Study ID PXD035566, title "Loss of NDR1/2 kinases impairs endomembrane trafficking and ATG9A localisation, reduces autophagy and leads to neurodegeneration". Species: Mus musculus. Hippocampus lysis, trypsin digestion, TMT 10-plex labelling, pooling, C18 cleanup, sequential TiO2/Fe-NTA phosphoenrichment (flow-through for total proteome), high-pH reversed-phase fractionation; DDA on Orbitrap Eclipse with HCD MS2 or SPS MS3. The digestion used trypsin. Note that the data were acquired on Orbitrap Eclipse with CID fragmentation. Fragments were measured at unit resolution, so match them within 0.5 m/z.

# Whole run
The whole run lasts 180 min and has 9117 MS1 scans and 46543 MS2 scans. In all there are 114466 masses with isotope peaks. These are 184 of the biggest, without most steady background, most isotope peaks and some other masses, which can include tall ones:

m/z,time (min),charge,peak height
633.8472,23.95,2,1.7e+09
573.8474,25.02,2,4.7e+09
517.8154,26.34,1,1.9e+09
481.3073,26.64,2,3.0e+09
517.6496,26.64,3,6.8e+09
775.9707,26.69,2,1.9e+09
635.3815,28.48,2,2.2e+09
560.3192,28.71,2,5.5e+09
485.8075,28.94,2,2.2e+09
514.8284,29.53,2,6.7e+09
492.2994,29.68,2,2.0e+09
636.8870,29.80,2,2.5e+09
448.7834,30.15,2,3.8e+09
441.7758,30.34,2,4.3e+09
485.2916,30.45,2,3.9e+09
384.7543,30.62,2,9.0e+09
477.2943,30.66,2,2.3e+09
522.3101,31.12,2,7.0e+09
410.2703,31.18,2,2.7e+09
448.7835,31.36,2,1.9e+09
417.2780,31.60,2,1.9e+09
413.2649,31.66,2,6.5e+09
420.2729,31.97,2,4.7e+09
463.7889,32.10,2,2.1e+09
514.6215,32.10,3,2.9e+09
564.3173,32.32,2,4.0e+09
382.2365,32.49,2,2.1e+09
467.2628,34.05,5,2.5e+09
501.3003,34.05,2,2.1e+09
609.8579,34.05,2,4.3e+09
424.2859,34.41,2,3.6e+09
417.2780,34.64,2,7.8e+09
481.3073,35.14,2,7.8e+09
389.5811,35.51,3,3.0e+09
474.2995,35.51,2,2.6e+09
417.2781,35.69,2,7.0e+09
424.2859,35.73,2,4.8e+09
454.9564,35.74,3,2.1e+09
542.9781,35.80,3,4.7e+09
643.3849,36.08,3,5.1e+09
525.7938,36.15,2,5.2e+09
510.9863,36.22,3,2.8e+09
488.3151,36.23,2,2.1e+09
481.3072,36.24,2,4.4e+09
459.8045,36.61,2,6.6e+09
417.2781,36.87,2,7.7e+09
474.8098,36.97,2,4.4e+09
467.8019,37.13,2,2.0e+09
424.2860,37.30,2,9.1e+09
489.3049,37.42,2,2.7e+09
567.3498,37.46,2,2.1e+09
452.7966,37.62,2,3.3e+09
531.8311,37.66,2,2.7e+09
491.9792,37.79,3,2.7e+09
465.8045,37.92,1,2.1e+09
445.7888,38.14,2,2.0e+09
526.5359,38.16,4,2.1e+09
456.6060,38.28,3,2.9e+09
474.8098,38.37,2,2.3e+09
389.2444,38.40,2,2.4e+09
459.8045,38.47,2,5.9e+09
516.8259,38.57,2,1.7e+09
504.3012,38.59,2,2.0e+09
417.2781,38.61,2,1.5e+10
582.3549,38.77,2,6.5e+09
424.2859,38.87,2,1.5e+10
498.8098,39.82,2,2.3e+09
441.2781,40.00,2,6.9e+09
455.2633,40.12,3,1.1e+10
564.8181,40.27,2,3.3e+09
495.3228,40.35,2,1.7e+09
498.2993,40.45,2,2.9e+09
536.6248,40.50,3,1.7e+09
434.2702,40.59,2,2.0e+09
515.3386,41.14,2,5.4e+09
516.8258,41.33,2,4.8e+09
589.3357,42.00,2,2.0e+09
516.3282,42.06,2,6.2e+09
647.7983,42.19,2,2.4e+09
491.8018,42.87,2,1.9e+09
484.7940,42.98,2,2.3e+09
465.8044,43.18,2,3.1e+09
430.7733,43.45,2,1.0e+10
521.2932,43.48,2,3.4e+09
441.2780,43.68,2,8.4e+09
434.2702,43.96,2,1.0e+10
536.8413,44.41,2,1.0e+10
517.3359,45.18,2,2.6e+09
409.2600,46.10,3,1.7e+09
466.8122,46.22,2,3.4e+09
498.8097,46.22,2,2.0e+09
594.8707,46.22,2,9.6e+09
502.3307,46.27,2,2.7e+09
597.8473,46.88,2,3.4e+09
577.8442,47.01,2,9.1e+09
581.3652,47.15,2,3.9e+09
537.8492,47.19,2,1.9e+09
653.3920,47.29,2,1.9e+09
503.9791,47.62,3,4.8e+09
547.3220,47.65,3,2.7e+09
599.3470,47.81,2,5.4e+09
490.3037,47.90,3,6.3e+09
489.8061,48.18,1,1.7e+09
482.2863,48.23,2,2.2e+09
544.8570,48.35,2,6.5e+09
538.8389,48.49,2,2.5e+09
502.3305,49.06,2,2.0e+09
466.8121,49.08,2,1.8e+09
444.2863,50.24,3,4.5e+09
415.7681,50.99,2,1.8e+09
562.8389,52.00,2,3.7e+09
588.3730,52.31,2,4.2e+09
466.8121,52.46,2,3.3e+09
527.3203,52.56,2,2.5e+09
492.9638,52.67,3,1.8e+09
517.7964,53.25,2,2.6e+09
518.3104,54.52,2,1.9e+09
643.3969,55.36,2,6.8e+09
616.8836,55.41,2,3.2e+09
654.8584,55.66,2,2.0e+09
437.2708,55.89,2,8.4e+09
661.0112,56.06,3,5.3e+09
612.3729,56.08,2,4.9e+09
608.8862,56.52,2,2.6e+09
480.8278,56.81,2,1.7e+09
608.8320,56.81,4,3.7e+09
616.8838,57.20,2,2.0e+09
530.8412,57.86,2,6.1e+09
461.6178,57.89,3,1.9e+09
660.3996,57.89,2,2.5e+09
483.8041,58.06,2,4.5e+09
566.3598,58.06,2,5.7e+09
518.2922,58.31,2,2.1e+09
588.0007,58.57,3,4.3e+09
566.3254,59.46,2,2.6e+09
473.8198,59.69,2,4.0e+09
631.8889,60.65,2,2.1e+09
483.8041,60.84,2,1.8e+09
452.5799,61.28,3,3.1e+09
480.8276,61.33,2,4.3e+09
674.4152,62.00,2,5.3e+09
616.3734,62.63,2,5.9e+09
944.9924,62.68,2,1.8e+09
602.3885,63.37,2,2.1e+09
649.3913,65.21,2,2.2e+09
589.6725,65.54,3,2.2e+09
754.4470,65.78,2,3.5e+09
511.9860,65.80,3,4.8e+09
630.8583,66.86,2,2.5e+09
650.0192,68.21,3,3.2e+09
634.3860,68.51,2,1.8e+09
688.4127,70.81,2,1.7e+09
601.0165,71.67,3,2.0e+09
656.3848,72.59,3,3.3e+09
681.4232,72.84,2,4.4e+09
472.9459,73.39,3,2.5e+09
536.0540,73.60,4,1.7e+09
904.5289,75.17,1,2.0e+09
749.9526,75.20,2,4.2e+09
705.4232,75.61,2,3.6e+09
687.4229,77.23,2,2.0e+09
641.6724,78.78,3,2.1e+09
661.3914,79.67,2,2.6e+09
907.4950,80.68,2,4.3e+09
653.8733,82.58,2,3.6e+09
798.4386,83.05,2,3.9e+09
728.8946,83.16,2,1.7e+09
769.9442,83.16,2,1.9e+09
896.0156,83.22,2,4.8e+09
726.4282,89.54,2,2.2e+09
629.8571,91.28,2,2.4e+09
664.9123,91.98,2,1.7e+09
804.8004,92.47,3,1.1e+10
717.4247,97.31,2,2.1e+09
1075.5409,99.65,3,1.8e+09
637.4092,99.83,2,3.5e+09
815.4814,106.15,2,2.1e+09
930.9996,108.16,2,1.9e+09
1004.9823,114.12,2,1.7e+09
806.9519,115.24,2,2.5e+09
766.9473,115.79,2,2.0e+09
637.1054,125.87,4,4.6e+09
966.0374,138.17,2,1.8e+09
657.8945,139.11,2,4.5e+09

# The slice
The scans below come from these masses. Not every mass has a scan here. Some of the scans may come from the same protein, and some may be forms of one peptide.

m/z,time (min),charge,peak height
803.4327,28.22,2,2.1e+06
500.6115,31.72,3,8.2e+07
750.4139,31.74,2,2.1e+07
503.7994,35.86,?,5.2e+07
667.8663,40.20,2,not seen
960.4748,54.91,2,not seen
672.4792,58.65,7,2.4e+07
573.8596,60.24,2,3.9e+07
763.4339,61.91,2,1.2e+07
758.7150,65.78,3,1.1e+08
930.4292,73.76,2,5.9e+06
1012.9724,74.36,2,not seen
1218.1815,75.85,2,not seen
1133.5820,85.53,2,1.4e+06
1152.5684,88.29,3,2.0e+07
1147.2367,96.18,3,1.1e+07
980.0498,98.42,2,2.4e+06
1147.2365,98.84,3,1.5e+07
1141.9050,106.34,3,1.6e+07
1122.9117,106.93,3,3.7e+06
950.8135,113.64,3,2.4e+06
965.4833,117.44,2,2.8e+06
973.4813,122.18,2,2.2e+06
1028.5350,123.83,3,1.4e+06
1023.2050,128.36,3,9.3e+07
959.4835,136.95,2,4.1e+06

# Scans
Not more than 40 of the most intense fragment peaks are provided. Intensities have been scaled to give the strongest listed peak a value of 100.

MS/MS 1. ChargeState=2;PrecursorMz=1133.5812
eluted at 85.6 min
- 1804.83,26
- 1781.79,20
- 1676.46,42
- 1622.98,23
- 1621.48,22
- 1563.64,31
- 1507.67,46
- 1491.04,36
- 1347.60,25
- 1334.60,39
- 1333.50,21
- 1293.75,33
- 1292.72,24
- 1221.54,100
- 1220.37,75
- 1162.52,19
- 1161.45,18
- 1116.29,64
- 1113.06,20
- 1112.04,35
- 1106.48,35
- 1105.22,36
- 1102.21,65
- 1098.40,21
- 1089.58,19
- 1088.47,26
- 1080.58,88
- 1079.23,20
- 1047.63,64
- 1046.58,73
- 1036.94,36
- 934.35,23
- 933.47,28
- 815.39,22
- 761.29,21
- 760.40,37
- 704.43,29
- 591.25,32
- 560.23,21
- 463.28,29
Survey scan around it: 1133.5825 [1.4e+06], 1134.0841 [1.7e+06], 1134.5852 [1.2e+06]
Fragment annotation: [(463.28, "y2"), (560.23, "b3"), (591.25, "y3"), (704.43, "y4"), (760.40, "b5"), (761.29, "b5 13C"), (815.39, "y5-NH3"), (933.47, "y6"), (1046.58, "y7"), (1088.47, "b8-NH3"), (1089.58, "b8-NH3 13C"), (1161.45, "y8"), (1220.37, "b9"), (1333.50, "b10")]
Best hit: [+229.1629]-GLC[+57.0215]AEC[+57.0215]GQDLTQLQSK[+229.1629]
Match probability: 0.99
Could also be: nothing close
Protein: RNA polymerase II subunit A C-terminal domain phosphatase (Ctdp1, Q7TSG2)

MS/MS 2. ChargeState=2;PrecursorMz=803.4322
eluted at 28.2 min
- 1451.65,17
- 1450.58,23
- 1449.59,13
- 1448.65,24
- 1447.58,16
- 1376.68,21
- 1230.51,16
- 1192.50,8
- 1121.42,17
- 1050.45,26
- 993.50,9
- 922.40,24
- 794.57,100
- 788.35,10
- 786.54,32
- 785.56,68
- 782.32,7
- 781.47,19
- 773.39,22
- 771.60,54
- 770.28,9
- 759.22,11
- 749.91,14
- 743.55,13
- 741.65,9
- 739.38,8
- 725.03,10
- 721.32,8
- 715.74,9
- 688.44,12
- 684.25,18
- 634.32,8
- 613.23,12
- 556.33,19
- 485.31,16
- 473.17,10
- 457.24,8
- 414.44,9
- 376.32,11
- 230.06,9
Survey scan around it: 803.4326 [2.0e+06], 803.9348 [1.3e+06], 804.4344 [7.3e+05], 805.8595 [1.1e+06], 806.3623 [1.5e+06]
Fragment annotation: [(376.32, "y1"), (457.24, "a3"), (473.17, "y2-NH3"), (485.31, "b3"), (556.33, "b4"), (613.23, "b5"), (634.32, "y4"), (684.25, "b6"), (721.32, "y5"), (770.28, "a8"), (794.57, "prec-H2O 2+"), (922.40, "y8"), (993.50, "y9"), (1050.45, "y10"), (1121.42, "y11"), (1192.50, "y12"), (1230.51, "b13")]
Best hit: [+229.1629]-PSAAGAGGSSSGNK[+229.1629]
Match probability: 0.99
Could also be: nothing close
Protein: SWI/SNF-related matrix-associated actin-dependent regulator of chromatin subfamily A member 5 (Smarca5, Q91ZW3)

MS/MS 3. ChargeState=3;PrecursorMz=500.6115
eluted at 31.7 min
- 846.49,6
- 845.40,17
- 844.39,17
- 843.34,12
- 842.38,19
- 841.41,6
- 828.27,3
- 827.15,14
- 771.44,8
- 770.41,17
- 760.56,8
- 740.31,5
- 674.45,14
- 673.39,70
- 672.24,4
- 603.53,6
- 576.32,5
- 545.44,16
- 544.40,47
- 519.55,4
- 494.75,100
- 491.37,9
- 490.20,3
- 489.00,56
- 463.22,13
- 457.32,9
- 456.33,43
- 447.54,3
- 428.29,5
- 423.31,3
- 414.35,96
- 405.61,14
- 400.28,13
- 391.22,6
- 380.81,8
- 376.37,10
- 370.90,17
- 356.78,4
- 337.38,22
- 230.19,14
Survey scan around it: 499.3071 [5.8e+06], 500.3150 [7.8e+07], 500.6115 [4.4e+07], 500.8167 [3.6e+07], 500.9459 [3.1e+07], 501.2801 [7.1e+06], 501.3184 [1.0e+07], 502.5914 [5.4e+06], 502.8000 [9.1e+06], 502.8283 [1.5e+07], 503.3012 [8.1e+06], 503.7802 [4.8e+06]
Fragment annotation: [(337.38, "y4 2+"), (370.90, "b5 2+"), (376.37, "y1 or y8 3+"), (380.81, "y5 2+"), (414.35, "b6 2+"), (463.22, "y2"), (489.00, "b3"), (490.20, "b3 13C"), (494.75, "prec-H2O 3+"), (519.55, "b8 2+"), (576.32, "y3"), (673.39, "y4"), (674.45, "y4 13C"), (740.31, "b5"), (760.56, "y5"), (827.15, "b6"), (828.27, "b6 13C")]
Best hit: [+229.1629]-GSDNHSPISK[+229.1629]
Match probability: 0.99
Could also be: nothing close
Protein: Contactin-1 (Cntn1, P12960)

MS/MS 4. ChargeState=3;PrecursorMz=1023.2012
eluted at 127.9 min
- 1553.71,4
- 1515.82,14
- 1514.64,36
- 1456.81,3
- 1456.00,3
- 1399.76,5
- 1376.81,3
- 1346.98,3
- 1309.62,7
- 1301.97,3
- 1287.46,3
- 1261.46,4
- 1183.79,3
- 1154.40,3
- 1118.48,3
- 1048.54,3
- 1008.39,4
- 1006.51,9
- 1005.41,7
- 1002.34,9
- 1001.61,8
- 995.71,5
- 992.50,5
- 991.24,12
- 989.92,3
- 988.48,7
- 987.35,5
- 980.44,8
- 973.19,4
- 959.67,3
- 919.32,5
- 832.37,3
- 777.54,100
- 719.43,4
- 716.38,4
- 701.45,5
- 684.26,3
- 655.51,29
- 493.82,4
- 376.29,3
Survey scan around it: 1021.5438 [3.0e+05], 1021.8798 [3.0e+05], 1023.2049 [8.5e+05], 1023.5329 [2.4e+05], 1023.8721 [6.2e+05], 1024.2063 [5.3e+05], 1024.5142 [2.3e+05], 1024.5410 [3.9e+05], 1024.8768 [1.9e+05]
Fragment annotation: [(376.29, "y1"), (493.82, "y6 2+"), (655.51, "y9 2+"), (684.26, "y4-NH3"), (701.45, "y4"), (719.43, "b5"), (777.54, "y11 2+"), (832.37, "b6"), (973.19, "y14 2+"), (992.50, "y15-H2O 2+"), (1001.61, "y15 2+"), (1048.54, "b8-H2O"), (1118.48, "y17 2+"), (1309.62, "y9"), (1399.76, "b11"), (1514.64, "b12"), (1515.82, "b12 13C"), (1553.71, "y11")]
Best hit: [+229.1629]-STEATLSFGYLDPFPPEERPEVK[+229.1629]
Match probability: 0.99
Could also be: nothing close
Protein: Contactin-1 (Cntn1, P12960)

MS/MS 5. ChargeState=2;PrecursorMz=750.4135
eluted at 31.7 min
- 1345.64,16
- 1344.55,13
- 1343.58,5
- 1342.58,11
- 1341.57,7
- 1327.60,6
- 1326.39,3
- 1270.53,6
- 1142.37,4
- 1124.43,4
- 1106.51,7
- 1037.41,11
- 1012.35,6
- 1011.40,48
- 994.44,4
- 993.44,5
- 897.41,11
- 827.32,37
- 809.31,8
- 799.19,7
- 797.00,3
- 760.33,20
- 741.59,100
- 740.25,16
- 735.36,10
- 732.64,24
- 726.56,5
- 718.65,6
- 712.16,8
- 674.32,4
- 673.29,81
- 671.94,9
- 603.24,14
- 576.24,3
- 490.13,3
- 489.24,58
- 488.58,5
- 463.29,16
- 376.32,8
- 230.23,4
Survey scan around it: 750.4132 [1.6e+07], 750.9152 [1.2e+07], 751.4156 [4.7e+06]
Same neutral mass as scan 3, at another charge and at about the same time. Shared peaks include that scan's b3, b5, b6, y2, y3, y4 and y5.
Fragment annotation: [(376.32, "y1"), (463.29, "y2"), (489.24, "b3"), (490.13, "b3 13C"), (576.24, "y3"), (603.24, "b4"), (673.29, "y4"), (674.32, "y4 13C"), (740.25, "b5"), (741.59, "prec-H2O 2+"), (760.33, "y5"), (809.31, "b6-H2O"), (827.32, "b6"), (897.41, "y6"), (993.44, "y7-H2O"), (1011.40, "y7"), (1012.35, "y7 13C"), (1037.41, "b8"), (1106.51, "b9-H2O"), (1124.43, "b9")]
Best hit: [+229.1629]-GSDNHSPISK[+229.1629]
Match probability: 0.99
Could also be: nothing close
Protein: Contactin-1 (Cntn1, P12960)

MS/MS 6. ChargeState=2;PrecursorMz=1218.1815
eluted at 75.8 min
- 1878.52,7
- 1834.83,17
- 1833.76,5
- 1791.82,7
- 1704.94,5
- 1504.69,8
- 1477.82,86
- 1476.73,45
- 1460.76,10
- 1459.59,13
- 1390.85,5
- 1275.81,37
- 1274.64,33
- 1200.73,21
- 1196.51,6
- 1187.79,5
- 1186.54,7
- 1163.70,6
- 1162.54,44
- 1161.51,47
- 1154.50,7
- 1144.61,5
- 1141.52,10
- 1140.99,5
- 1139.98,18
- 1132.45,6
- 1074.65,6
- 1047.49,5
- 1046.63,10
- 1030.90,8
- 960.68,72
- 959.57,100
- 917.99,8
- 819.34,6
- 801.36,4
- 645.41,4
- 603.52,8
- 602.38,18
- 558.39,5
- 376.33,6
Fragment annotation: [(376.33, "y1"), (558.39, "b3"), (602.38, "y3"), (603.52, "y3 13C"), (645.41, "b4"), (801.36, "b6-H2O"), (819.34, "b6"), (959.57, "y4"), (960.68, "y4 13C"), (1030.90, "b15 2+"), (1046.63, "y15 2+ or b8"), (1074.65, "y5"), (1161.51, "b9"), (1162.54, "b9 13C"), (1274.64, "b10 or y7"), (1459.59, "b12-NH3"), (1460.76, "b12-NH3 13C"), (1476.73, "b12")]
Best hit: [+229.1629]-NLTSSSLNDISDK[+229.1629]PEK[+229.1629]
Match probability: 0.99
Could also be: nothing close
Protein: Electrogenic sodium bicarbonate cotransporter 1 (Slc4a4, O88343)

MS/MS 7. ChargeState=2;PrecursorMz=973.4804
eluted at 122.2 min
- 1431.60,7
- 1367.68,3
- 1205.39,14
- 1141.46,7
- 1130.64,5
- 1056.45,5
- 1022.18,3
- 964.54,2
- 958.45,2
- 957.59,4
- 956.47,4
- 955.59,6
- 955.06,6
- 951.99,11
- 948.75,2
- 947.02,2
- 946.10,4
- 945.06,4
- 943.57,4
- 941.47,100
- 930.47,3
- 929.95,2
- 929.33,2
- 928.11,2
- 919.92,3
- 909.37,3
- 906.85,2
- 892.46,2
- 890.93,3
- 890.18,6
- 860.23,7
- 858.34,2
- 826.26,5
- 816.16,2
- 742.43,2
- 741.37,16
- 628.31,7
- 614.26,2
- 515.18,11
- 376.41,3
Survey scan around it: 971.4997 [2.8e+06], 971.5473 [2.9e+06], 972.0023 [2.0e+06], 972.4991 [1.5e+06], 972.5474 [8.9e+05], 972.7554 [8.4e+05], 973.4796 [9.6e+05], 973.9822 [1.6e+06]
Fragment annotation: [(515.18, "b3"), (614.26, "y4"), (628.31, "b4"), (741.37, "b5"), (742.43, "b5 13C"), (890.18, "y6"), (964.54, "prec-H2O 2+"), (1056.45, "b7"), (1205.39, "y8"), (1431.60, "y10")]
Best hit: [+229.1629]-AVDLIPW[+31.9898]M[+15.9949]EYEFR
Match probability: 0.40
Could also be: something unlisted - 0.60
Protein: Contactin-1 (Cntn1, P12960), if the peptide is right

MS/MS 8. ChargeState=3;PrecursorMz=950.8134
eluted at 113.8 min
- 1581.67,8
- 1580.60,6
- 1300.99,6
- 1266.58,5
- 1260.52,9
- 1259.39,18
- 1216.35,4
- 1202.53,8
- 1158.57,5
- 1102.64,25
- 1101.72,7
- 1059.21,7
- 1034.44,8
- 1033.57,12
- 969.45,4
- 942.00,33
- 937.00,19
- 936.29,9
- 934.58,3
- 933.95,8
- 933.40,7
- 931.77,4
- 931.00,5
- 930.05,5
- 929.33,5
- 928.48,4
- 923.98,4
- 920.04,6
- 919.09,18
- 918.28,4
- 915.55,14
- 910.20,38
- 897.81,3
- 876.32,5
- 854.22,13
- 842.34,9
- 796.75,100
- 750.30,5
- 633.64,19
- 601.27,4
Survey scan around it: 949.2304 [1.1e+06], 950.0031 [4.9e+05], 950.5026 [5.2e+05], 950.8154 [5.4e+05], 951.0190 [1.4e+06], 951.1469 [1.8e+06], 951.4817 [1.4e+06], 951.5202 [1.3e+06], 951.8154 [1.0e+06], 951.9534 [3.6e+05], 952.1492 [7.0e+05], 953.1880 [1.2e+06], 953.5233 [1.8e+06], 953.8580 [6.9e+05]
Fragment annotation: no assignments
Best hit: none found

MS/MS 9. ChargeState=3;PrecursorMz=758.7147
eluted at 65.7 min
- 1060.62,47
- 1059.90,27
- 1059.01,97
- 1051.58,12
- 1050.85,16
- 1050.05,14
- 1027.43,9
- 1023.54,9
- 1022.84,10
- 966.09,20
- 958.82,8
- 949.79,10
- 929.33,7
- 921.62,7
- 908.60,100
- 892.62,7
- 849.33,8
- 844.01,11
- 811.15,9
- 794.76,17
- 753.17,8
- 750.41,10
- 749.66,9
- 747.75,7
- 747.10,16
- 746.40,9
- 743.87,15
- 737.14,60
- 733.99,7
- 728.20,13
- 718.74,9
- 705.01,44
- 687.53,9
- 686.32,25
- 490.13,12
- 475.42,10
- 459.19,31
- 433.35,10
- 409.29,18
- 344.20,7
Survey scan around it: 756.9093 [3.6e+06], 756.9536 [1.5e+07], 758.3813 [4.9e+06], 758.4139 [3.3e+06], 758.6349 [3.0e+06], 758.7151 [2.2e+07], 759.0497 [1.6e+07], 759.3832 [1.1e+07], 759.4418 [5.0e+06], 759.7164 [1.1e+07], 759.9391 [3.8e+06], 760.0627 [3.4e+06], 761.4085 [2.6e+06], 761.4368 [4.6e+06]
Fragment annotation: [(344.20, "b1"), (409.29, "y5 2+"), (433.35, "y2"), (459.19, "b2"), (686.32, "b5"), (794.76, "y11 2+"), (849.33, "b6"), (908.60, "y14 2+"), (921.62, "b14 2+"), (929.33, "y6-NH3"), (949.79, "b15 2+"), (966.09, "y15 2+")]
Best hit: [+229.1629]-NDGGIYTC[+57.0215]FAENNRGK[+229.1629]
Match probability: 0.90
Could also be: nothing close
Protein: Contactin-1 (Cntn1, P12960)

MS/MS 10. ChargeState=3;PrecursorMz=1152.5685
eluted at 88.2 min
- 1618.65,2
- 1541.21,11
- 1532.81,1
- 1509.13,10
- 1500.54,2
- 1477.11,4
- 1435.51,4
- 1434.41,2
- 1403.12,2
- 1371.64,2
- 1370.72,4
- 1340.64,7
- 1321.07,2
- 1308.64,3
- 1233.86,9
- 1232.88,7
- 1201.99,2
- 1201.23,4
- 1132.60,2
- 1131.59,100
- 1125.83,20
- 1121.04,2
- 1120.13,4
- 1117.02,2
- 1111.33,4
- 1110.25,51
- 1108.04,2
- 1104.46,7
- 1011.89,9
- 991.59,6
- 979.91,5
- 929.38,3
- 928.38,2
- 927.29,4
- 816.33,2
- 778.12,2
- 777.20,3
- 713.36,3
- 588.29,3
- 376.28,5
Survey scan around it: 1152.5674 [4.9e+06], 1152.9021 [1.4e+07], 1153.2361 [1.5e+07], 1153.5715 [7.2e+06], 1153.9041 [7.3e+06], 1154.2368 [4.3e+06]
Fragment annotation: [(376.28, "y1"), (777.20, "b5"), (778.12, "b5 13C"), (816.33, "y5"), (929.38, "y6"), (991.59, "b7"), (1011.89, "y16 2+"), (1104.46, "b8"), (1125.83, "y18 2+"), (1232.88, "y20 2+"), (1321.07, "b22 2+"), (1340.64, "y22 2+"), (1541.21, "b26 2+")]
Best hit: [+229.1629]-M[+15.9949]NNGDVDLTNDRYSM[+15.9949]VGGNLVINNPDK[+229.1629]
Match probability: 0.90
Could also be: nothing close
Protein: Contactin-1 (Cntn1, P12960)

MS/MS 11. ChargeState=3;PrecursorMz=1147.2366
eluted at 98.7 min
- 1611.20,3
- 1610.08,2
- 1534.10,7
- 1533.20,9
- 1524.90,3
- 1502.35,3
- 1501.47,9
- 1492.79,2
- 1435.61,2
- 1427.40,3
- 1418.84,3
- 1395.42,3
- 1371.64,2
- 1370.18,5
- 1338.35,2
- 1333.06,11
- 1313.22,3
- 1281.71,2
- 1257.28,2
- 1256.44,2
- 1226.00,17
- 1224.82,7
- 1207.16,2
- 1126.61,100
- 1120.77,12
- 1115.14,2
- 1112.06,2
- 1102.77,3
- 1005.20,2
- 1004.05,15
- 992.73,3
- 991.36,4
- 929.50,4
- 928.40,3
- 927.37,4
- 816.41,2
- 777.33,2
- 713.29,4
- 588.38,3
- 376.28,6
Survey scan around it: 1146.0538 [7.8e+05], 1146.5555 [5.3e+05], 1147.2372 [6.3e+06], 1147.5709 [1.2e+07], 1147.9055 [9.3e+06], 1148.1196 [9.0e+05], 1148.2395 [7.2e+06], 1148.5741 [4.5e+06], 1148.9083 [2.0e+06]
Relative to scan 10, this peptide measures about 16.00 Da lighter. Shared peaks include that scan's b5, b7, y1, y5 and y6. Shifted by that mass, divided by the ion's charge: that scan's b26 2+ to 1533.20.
Fragment annotation: [(376.28, "y1"), (588.38, "y3"), (777.33, "b5"), (816.41, "y5"), (929.50, "y6"), (991.36, "b7"), (1533.20, "b26 2+")]
Best hit: [+229.1629]-M[+15.9949]NNGDVDLTNDRYSMVGGNLVINNPDK[+229.1629]
Match probability: 0.90
Could also be: nothing close
Protein: Contactin-1 (Cntn1, P12960)

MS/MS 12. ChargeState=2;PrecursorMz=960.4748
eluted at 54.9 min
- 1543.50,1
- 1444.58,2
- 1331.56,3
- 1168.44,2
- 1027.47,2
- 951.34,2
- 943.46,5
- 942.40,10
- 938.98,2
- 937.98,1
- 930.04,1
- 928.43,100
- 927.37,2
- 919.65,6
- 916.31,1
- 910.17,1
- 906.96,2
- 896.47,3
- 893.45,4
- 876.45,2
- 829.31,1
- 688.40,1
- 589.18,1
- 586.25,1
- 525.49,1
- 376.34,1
Fragment annotation: [(376.34, "y1"), (893.45, "y5"), (951.34, "prec-H2O 2+"), (1027.47, "b6"), (1331.56, "y8")]
Best hit: [+229.1629]-M[+15.9949]VIYC[+57.0215]DQTC[+57.0215]QK[+229.1629]
Match probability: 0.90
Could also be: nothing close
Protein: Ankyrin repeat and MYND domain-containing protein 2 (Ankmy2, Q3TPE9)

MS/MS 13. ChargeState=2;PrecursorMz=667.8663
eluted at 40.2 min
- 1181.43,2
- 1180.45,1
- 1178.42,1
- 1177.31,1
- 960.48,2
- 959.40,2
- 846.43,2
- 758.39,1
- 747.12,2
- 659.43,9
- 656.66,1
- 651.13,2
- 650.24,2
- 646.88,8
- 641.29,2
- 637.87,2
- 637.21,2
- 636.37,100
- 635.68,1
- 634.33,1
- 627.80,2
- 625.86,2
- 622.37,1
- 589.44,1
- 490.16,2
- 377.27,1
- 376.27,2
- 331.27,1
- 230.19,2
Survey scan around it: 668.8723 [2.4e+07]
Fragment annotation: [(376.27, "y1"), (650.24, "b3")]
Best hit: [+229.1629]-YWAGHDK[+229.1629]
Match probability: 0.85
Could also be: something unlisted - 0.15
Protein: Contactin-1 (Cntn1, P12960)

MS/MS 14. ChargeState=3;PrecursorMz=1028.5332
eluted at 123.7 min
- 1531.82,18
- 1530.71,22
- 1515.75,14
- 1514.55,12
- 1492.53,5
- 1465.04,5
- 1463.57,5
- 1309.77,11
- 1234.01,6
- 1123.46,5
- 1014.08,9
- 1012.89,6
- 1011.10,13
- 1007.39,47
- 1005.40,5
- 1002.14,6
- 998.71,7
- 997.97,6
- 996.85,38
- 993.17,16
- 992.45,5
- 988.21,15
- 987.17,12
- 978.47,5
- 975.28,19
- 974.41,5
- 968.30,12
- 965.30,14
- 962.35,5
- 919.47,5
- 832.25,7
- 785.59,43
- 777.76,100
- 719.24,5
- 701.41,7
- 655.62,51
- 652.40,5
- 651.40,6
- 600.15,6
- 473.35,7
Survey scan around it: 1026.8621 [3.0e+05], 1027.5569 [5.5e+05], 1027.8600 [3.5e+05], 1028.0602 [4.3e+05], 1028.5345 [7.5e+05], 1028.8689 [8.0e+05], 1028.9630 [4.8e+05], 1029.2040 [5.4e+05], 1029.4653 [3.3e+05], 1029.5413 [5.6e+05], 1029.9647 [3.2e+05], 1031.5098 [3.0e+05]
Fragment annotation: [(655.62, "y9 2+"), (701.41, "y4"), (719.24, "b5"), (785.59, "y11 2+"), (832.25, "b6"), (919.47, "b7"), (968.30, "y6-H2O"), (1123.46, "b9"), (1234.01, "y19 2+"), (1309.77, "y9"), (1514.55, "b12"), (1515.75, "b12 13C")]
Best hit: [+229.1629]-STEATLSFGYLDP[+15.9949]FPPEERPEVK[+229.1629]
Match probability: 0.30
Could also be: something unlisted - 0.70
Protein: Contactin-1 (Cntn1, P12960), if the peptide is right

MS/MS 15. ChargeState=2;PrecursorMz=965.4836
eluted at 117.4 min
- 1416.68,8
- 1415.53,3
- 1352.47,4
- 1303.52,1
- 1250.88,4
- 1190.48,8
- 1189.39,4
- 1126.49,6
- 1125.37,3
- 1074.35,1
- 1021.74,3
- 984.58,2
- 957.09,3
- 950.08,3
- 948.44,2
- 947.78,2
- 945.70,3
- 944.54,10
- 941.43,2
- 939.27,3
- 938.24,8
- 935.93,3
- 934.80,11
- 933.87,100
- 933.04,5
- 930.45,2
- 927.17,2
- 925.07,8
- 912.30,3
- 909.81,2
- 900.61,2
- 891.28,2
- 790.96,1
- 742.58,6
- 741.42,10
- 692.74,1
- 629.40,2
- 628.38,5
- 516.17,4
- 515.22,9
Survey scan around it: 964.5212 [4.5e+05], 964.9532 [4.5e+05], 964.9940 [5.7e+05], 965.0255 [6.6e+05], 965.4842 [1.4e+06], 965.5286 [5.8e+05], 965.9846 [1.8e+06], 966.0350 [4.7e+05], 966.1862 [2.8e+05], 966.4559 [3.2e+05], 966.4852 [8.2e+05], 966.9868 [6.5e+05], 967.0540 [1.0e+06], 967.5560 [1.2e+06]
Fragment annotation: [(515.22, "b3"), (516.17, "b3 13C"), (628.38, "b4"), (629.40, "b4 13C"), (741.42, "b5"), (742.58, "b5 13C"), (1074.35, "y7-H2O"), (1189.39, "y8"), (1415.53, "y10")]
Best hit: [+229.1629]-AVDLIPWM[+31.9898]EYEFR
Match probability: 0.15
Could also be: [+229.1629]-AVDLIPW[+31.9898]MEYEFR - 0.15; something unlisted - 0.70
The peaks do not settle the modification site.
Protein: Contactin-1 (Cntn1, P12960), if the peptide is right

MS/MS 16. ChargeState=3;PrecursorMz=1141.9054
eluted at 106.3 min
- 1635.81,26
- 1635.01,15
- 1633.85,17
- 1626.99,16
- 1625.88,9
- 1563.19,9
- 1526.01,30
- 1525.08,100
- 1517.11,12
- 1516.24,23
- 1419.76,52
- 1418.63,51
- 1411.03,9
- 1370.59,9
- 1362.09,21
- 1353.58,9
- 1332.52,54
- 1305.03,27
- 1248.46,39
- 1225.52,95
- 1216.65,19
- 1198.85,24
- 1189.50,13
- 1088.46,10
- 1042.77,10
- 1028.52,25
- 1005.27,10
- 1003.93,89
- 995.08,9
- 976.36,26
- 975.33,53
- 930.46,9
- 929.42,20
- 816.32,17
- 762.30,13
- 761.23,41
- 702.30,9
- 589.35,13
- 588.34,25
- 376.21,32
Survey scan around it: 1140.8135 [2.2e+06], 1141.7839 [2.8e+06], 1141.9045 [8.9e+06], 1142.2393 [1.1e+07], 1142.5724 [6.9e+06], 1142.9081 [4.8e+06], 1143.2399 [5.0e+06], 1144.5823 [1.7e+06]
Against scan 11, the neutral mass is about 15.99 Da lighter. The peaks in common include scan 11's y1, y3, y5 and y6. Moved by the same mass, divided by the ion's charge: that scan's b5 to 761.23, b7 to 975.33, b26 2+ to 1525.08.
Fragment annotation: [(376.21, "y1"), (588.34, "y3"), (702.30, "y4"), (761.23, "b5"), (762.30, "b5 13C"), (816.32, "y5"), (929.42, "y6"), (930.46, "y6 13C"), (975.33, "b7"), (976.36, "b7 13C"), (1003.93, "y16 2+"), (1028.52, "y7"), (1088.46, "b8"), (1189.50, "b9"), (1198.85, "b20 2+"), (1225.52, "y20 2+"), (1248.46, "b21 2+"), (1305.03, "b22 2+"), (1332.52, "y22 2+"), (1362.09, "b23 2+"), (1525.08, "b26 2+")]
Best hit: [+229.1629]-MNNGDVDLTNDRYSMVGGNLVINNPDK[+229.1629]
Match probability: 0.90
Could also be: nothing close
Protein: Contactin-1 (Cntn1, P12960)

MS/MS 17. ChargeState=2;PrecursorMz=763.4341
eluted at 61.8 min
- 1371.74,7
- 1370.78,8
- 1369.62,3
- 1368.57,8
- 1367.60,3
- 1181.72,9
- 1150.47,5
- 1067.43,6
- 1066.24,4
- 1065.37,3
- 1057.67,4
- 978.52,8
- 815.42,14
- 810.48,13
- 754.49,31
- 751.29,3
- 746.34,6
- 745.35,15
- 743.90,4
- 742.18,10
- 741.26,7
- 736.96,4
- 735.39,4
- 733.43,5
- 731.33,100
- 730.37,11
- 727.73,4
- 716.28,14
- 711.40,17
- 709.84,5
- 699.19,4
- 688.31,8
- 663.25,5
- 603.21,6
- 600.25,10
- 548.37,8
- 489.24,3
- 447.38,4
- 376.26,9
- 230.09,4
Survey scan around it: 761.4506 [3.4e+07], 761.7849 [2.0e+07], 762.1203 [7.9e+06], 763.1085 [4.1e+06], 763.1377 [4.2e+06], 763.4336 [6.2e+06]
Fragment annotation: [(376.26, "y1"), (447.38, "y2"), (489.24, "b3"), (548.37, "y3"), (603.21, "b4"), (688.31, "a5"), (699.19, "b5-NH3"), (711.40, "y4"), (716.28, "b5"), (754.49, "prec-H2O 2+"), (810.48, "y5"), (815.42, "b6"), (978.52, "b7"), (1150.47, "b9"), (1181.72, "y9")]
Best hit: [+229.1629]-DGSNIVYTAK[+229.1629]
Match probability: 0.99
Could also be: nothing close
Protein: DnaJ homolog subfamily B member 4 (Dnajb4, Q9D832)

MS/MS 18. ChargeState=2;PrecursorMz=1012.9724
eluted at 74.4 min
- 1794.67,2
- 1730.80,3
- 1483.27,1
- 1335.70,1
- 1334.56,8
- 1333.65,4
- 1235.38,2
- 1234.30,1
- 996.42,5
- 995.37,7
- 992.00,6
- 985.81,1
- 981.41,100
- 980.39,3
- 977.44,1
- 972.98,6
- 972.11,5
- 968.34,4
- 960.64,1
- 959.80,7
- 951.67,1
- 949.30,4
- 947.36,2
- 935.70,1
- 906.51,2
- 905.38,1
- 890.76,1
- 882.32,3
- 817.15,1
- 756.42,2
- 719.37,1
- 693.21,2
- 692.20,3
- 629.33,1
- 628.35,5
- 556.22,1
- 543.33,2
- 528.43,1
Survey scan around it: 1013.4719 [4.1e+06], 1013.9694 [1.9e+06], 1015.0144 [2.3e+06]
Fragment annotation: [(692.20, "y6"), (693.21, "y6 13C"), (1333.65, "b10")]
Best hit: [+229.1629]-EALC[+57.0215]GC[+57.0215]SLNVPTM[+15.9949]DGR
Match probability: 0.90
Could also be: nothing close
Protein: DnaJ homolog subfamily B member 4 (Dnajb4, Q9D832)

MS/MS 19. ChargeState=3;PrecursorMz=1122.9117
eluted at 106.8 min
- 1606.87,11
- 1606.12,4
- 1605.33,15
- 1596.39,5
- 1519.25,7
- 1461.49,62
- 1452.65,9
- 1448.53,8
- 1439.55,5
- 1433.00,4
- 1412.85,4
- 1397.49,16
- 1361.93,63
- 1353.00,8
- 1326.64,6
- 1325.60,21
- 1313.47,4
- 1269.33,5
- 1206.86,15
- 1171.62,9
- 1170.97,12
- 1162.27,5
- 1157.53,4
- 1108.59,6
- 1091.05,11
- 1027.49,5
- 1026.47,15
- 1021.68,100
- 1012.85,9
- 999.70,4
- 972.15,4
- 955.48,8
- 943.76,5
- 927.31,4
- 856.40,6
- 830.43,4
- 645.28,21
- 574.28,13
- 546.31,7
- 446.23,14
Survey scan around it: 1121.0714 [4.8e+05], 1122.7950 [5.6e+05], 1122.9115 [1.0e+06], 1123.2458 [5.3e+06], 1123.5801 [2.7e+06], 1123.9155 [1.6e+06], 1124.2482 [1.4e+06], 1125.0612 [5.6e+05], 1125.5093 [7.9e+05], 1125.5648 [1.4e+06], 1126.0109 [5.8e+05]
Fragment annotation: [(446.23, "b2"), (546.31, "a4"), (574.28, "b4"), (645.28, "b5"), (830.43, "y7"), (856.40, "b7"), (943.76, "y18 2+"), (955.48, "b8"), (972.15, "y19 2+"), (1012.85, "y31 3+ or y20-H2O 2+"), (1021.68, "y20 2+"), (1026.47, "b9"), (1157.53, "y10"), (1170.97, "y23 2+"), (1206.86, "y24 2+"), (1269.33, "b25 2+"), (1313.47, "y26 2+"), (1325.60, "b12"), (1326.64, "b12 13C"), (1353.00, "y27-H2O 2+ or y27-NH3 2+"), (1361.93, "y27 2+"), (1397.49, "y28 2+"), (1412.85, "b27 2+"), (1433.00, "y29 2+"), (1448.53, "b28 2+"), (1452.65, "y30-NH3 2+ or y30-H2O 2+"), (1461.49, "y30 2+"), (1519.25, "y31 2+")]
Best hit: [+229.1629]-TDGAAPNVAPSDVGGGGGTNRELTITWAPLSR
Match probability: 0.99
Could also be: nothing close
Protein: Contactin-1 (Cntn1, P12960)

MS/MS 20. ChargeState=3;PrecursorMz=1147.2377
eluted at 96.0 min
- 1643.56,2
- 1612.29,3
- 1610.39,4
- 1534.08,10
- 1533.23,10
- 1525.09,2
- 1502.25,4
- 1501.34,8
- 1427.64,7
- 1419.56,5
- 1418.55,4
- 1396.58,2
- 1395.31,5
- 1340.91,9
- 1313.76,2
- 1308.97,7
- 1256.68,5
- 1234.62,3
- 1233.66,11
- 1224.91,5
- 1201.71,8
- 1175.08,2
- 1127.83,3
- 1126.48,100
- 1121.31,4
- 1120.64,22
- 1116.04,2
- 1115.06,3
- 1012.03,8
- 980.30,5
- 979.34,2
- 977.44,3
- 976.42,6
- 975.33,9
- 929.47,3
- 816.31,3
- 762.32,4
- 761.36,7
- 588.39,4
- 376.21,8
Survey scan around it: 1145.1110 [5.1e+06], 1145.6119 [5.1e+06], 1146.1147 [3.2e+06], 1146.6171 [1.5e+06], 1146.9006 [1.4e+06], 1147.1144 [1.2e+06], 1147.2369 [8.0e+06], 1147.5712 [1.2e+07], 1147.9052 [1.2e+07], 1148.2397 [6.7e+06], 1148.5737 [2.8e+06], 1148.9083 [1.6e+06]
The same precursor as scan 11, but 3 min earlier. A modification may sit on another residue here, which would move the fragments between the two sites. The peaks in common include that scan's y1, y3, y5 and y6.
Fragment annotation: [(376.21, "y1"), (588.39, "y3"), (761.36, "b5"), (762.32, "b5 13C"), (816.31, "y5"), (929.47, "y6"), (975.33, "b7"), (976.42, "b7 13C"), (1126.48, "y18 2+"), (1418.55, "b11")]
Best hit: [+229.1629]-MNNGDVDLTNDRYSM[+15.9949]VGGNLVINNPDK[+229.1629]
Match probability: 0.90
Could also be: nothing close
Protein: Contactin-1 (Cntn1, P12960)

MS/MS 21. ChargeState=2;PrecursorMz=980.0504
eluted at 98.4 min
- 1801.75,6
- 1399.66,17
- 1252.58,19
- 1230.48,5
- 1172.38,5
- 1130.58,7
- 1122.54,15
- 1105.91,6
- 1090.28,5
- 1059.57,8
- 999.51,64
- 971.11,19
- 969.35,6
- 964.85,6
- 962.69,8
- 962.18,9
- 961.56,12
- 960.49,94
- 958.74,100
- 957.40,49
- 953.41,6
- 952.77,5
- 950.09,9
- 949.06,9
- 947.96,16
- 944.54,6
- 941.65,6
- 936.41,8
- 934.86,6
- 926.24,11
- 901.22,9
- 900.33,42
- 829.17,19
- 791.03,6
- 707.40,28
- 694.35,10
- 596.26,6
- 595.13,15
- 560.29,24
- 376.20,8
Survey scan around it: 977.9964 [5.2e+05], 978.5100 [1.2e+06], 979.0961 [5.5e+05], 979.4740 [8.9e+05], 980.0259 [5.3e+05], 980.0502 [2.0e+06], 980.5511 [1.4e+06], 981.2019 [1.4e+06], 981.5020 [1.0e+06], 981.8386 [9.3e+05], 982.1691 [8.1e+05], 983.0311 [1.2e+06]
Fragment annotation: [(376.20, "y1"), (560.29, "y3"), (707.40, "y4"), (829.17, "b6"), (900.33, "b7"), (901.22, "b7 13C"), (960.49, "y7"), (961.56, "y7 13C"), (971.11, "prec-H2O 2+"), (999.51, "b8"), (1059.57, "y8"), (1130.58, "y9"), (1252.58, "b11"), (1399.66, "b12")]
Best hit: [+229.1629]-ELNGGEAVPGVFPSK[+229.1629]
Match probability: 0.90
Could also be: nothing close
Protein: RNA polymerase II subunit A C-terminal domain phosphatase (Ctdp1, Q7TSG2)

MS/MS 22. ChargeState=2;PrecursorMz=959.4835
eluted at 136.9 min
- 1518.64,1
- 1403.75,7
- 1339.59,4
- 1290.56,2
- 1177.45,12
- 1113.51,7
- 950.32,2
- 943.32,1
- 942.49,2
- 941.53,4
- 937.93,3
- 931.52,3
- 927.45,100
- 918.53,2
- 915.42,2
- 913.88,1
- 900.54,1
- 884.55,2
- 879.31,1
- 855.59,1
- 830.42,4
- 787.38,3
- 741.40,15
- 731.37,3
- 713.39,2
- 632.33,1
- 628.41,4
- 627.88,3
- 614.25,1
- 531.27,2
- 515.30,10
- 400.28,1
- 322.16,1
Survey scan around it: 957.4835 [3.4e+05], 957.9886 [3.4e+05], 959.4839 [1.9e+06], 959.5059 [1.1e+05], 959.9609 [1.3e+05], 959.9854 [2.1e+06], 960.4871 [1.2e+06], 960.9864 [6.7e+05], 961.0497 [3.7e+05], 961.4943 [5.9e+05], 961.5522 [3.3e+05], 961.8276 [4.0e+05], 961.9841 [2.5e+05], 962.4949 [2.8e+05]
Fragment annotation: [(322.16, "y2"), (400.28, "b2"), (515.30, "b3"), (614.25, "y4"), (628.41, "b4"), (741.40, "b5"), (1177.45, "y8"), (1403.75, "y10")]
Best hit: [+229.1629]-AVDLIPW[+3.9949]M[+15.9949]EYEFR
Match probability: 0.80
Could also be: something unlisted - 0.20
Protein: Contactin-1 (Cntn1, P12960), if the peptide is right

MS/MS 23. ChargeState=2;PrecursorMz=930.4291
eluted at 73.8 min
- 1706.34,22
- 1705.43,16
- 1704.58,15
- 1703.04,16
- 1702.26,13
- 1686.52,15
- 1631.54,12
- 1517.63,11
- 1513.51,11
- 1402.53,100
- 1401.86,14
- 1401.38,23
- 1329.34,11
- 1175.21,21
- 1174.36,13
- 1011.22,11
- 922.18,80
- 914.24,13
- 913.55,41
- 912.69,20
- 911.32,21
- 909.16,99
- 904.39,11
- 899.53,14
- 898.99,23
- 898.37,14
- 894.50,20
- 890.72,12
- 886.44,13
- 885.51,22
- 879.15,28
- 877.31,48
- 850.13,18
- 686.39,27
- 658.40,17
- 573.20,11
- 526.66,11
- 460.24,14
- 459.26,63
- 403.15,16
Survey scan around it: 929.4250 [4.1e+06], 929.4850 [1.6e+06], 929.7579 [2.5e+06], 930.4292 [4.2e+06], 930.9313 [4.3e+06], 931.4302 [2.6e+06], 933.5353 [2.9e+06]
Fragment annotation: [(403.15, "y3"), (459.26, "b2"), (460.24, "b2 13C"), (573.20, "b4"), (658.40, "a5"), (686.39, "b5"), (1011.22, "y8"), (1174.36, "y9"), (1401.86, "y12")]
Best hit: [+229.1629]-NDGGIYTC[+57.0215]FAENNR
Match probability: 0.90
Could also be: nothing close
Protein: Contactin-1 (Cntn1, P12960)

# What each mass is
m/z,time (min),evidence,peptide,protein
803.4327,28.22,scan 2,[+229.1629]-PSAAGAGGSSSGNK[+229.1629],Smarca5
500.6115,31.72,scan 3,[+229.1629]-GSDNHSPISK[+229.1629],Cntn1
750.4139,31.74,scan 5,[+229.1629]-GSDNHSPISK[+229.1629],Cntn1
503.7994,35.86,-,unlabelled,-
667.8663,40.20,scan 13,[+229.1629]-YWAGHDK[+229.1629],Cntn1
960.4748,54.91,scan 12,[+229.1629]-M[+15.9949]VIYC[+57.0215]DQTC[+57.0215]QK[+229.1629],Ankmy2
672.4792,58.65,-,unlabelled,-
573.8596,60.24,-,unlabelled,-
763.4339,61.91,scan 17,[+229.1629]-DGSNIVYTAK[+229.1629],Dnajb4
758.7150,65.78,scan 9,[+229.1629]-NDGGIYTC[+57.0215]FAENNRGK[+229.1629],Cntn1
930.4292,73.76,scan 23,[+229.1629]-NDGGIYTC[+57.0215]FAENNR,Cntn1
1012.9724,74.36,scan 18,[+229.1629]-EALC[+57.0215]GC[+57.0215]SLNVPTM[+15.9949]DGR,Dnajb4
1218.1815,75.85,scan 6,[+229.1629]-NLTSSSLNDISDK[+229.1629]PEK[+229.1629],Slc4a4
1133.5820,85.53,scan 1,[+229.1629]-GLC[+57.0215]AEC[+57.0215]GQDLTQLQSK[+229.1629],Ctdp1
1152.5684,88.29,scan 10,[+229.1629]-M[+15.9949]NNGDVDLTNDRYSM[+15.9949]VGGNLVINNPDK[+229.1629],Cntn1
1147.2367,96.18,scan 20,[+229.1629]-MNNGDVDLTNDRYSM[+15.9949]VGGNLVINNPDK[+229.1629],Cntn1
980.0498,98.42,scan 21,[+229.1629]-ELNGGEAVPGVFPSK[+229.1629],Ctdp1
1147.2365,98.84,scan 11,[+229.1629]-M[+15.9949]NNGDVDLTNDRYSMVGGNLVINNPDK[+229.1629],Cntn1
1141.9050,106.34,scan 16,[+229.1629]-MNNGDVDLTNDRYSMVGGNLVINNPDK[+229.1629],Cntn1
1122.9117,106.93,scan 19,[+229.1629]-TDGAAPNVAPSDVGGGGGTNRELTITWAPLSR,Cntn1
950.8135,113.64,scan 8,unlabelled,-
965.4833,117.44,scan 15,[+229.1629]-AVDLIPWM[+31.9898]EYEFR (only a guess),"Cntn1, if the peptide is right"
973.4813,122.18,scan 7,[+229.1629]-AVDLIPW[+31.9898]M[+15.9949]EYEFR (only a guess),"Cntn1, if the peptide is right"
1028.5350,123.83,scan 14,[+229.1629]-STEATLSFGYLDP[+15.9949]FPPEERPEVK[+229.1629] (only a guess),"Cntn1, if the peptide is right"
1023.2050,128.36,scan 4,[+229.1629]-STEATLSFGYLDPFPPEERPEVK[+229.1629],Cntn1
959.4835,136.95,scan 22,[+229.1629]-AVDLIPW[+3.9949]M[+15.9949]EYEFR (uncertain),"Cntn1, if the peptide is right"

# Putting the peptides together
- Scans 1 and 21: 2 peptides of RNA polymerase II subunit A C-terminal domain phosphatase (Ctdp1, Q7TSG2). These scans cover residues 122-137 and 384-398 of its 960 residues.
- Scans 3, 4, 5, 9, 10, 11, 13, 16, 19, 20 and 23: 7 peptides of Contactin-1 (Cntn1, P12960). These scans cover residues 79-105, 125-147, 477-492, 629-638, 703-734 and 846-852 of its 1020 residues. Scans 7, 14, 15 and 22 may belong here too.
- Scans 17 and 18: 2 peptides of DnaJ homolog subfamily B member 4 (Dnajb4, Q9D832). These scans cover residues 246-255 and 260-275 of its 337 residues.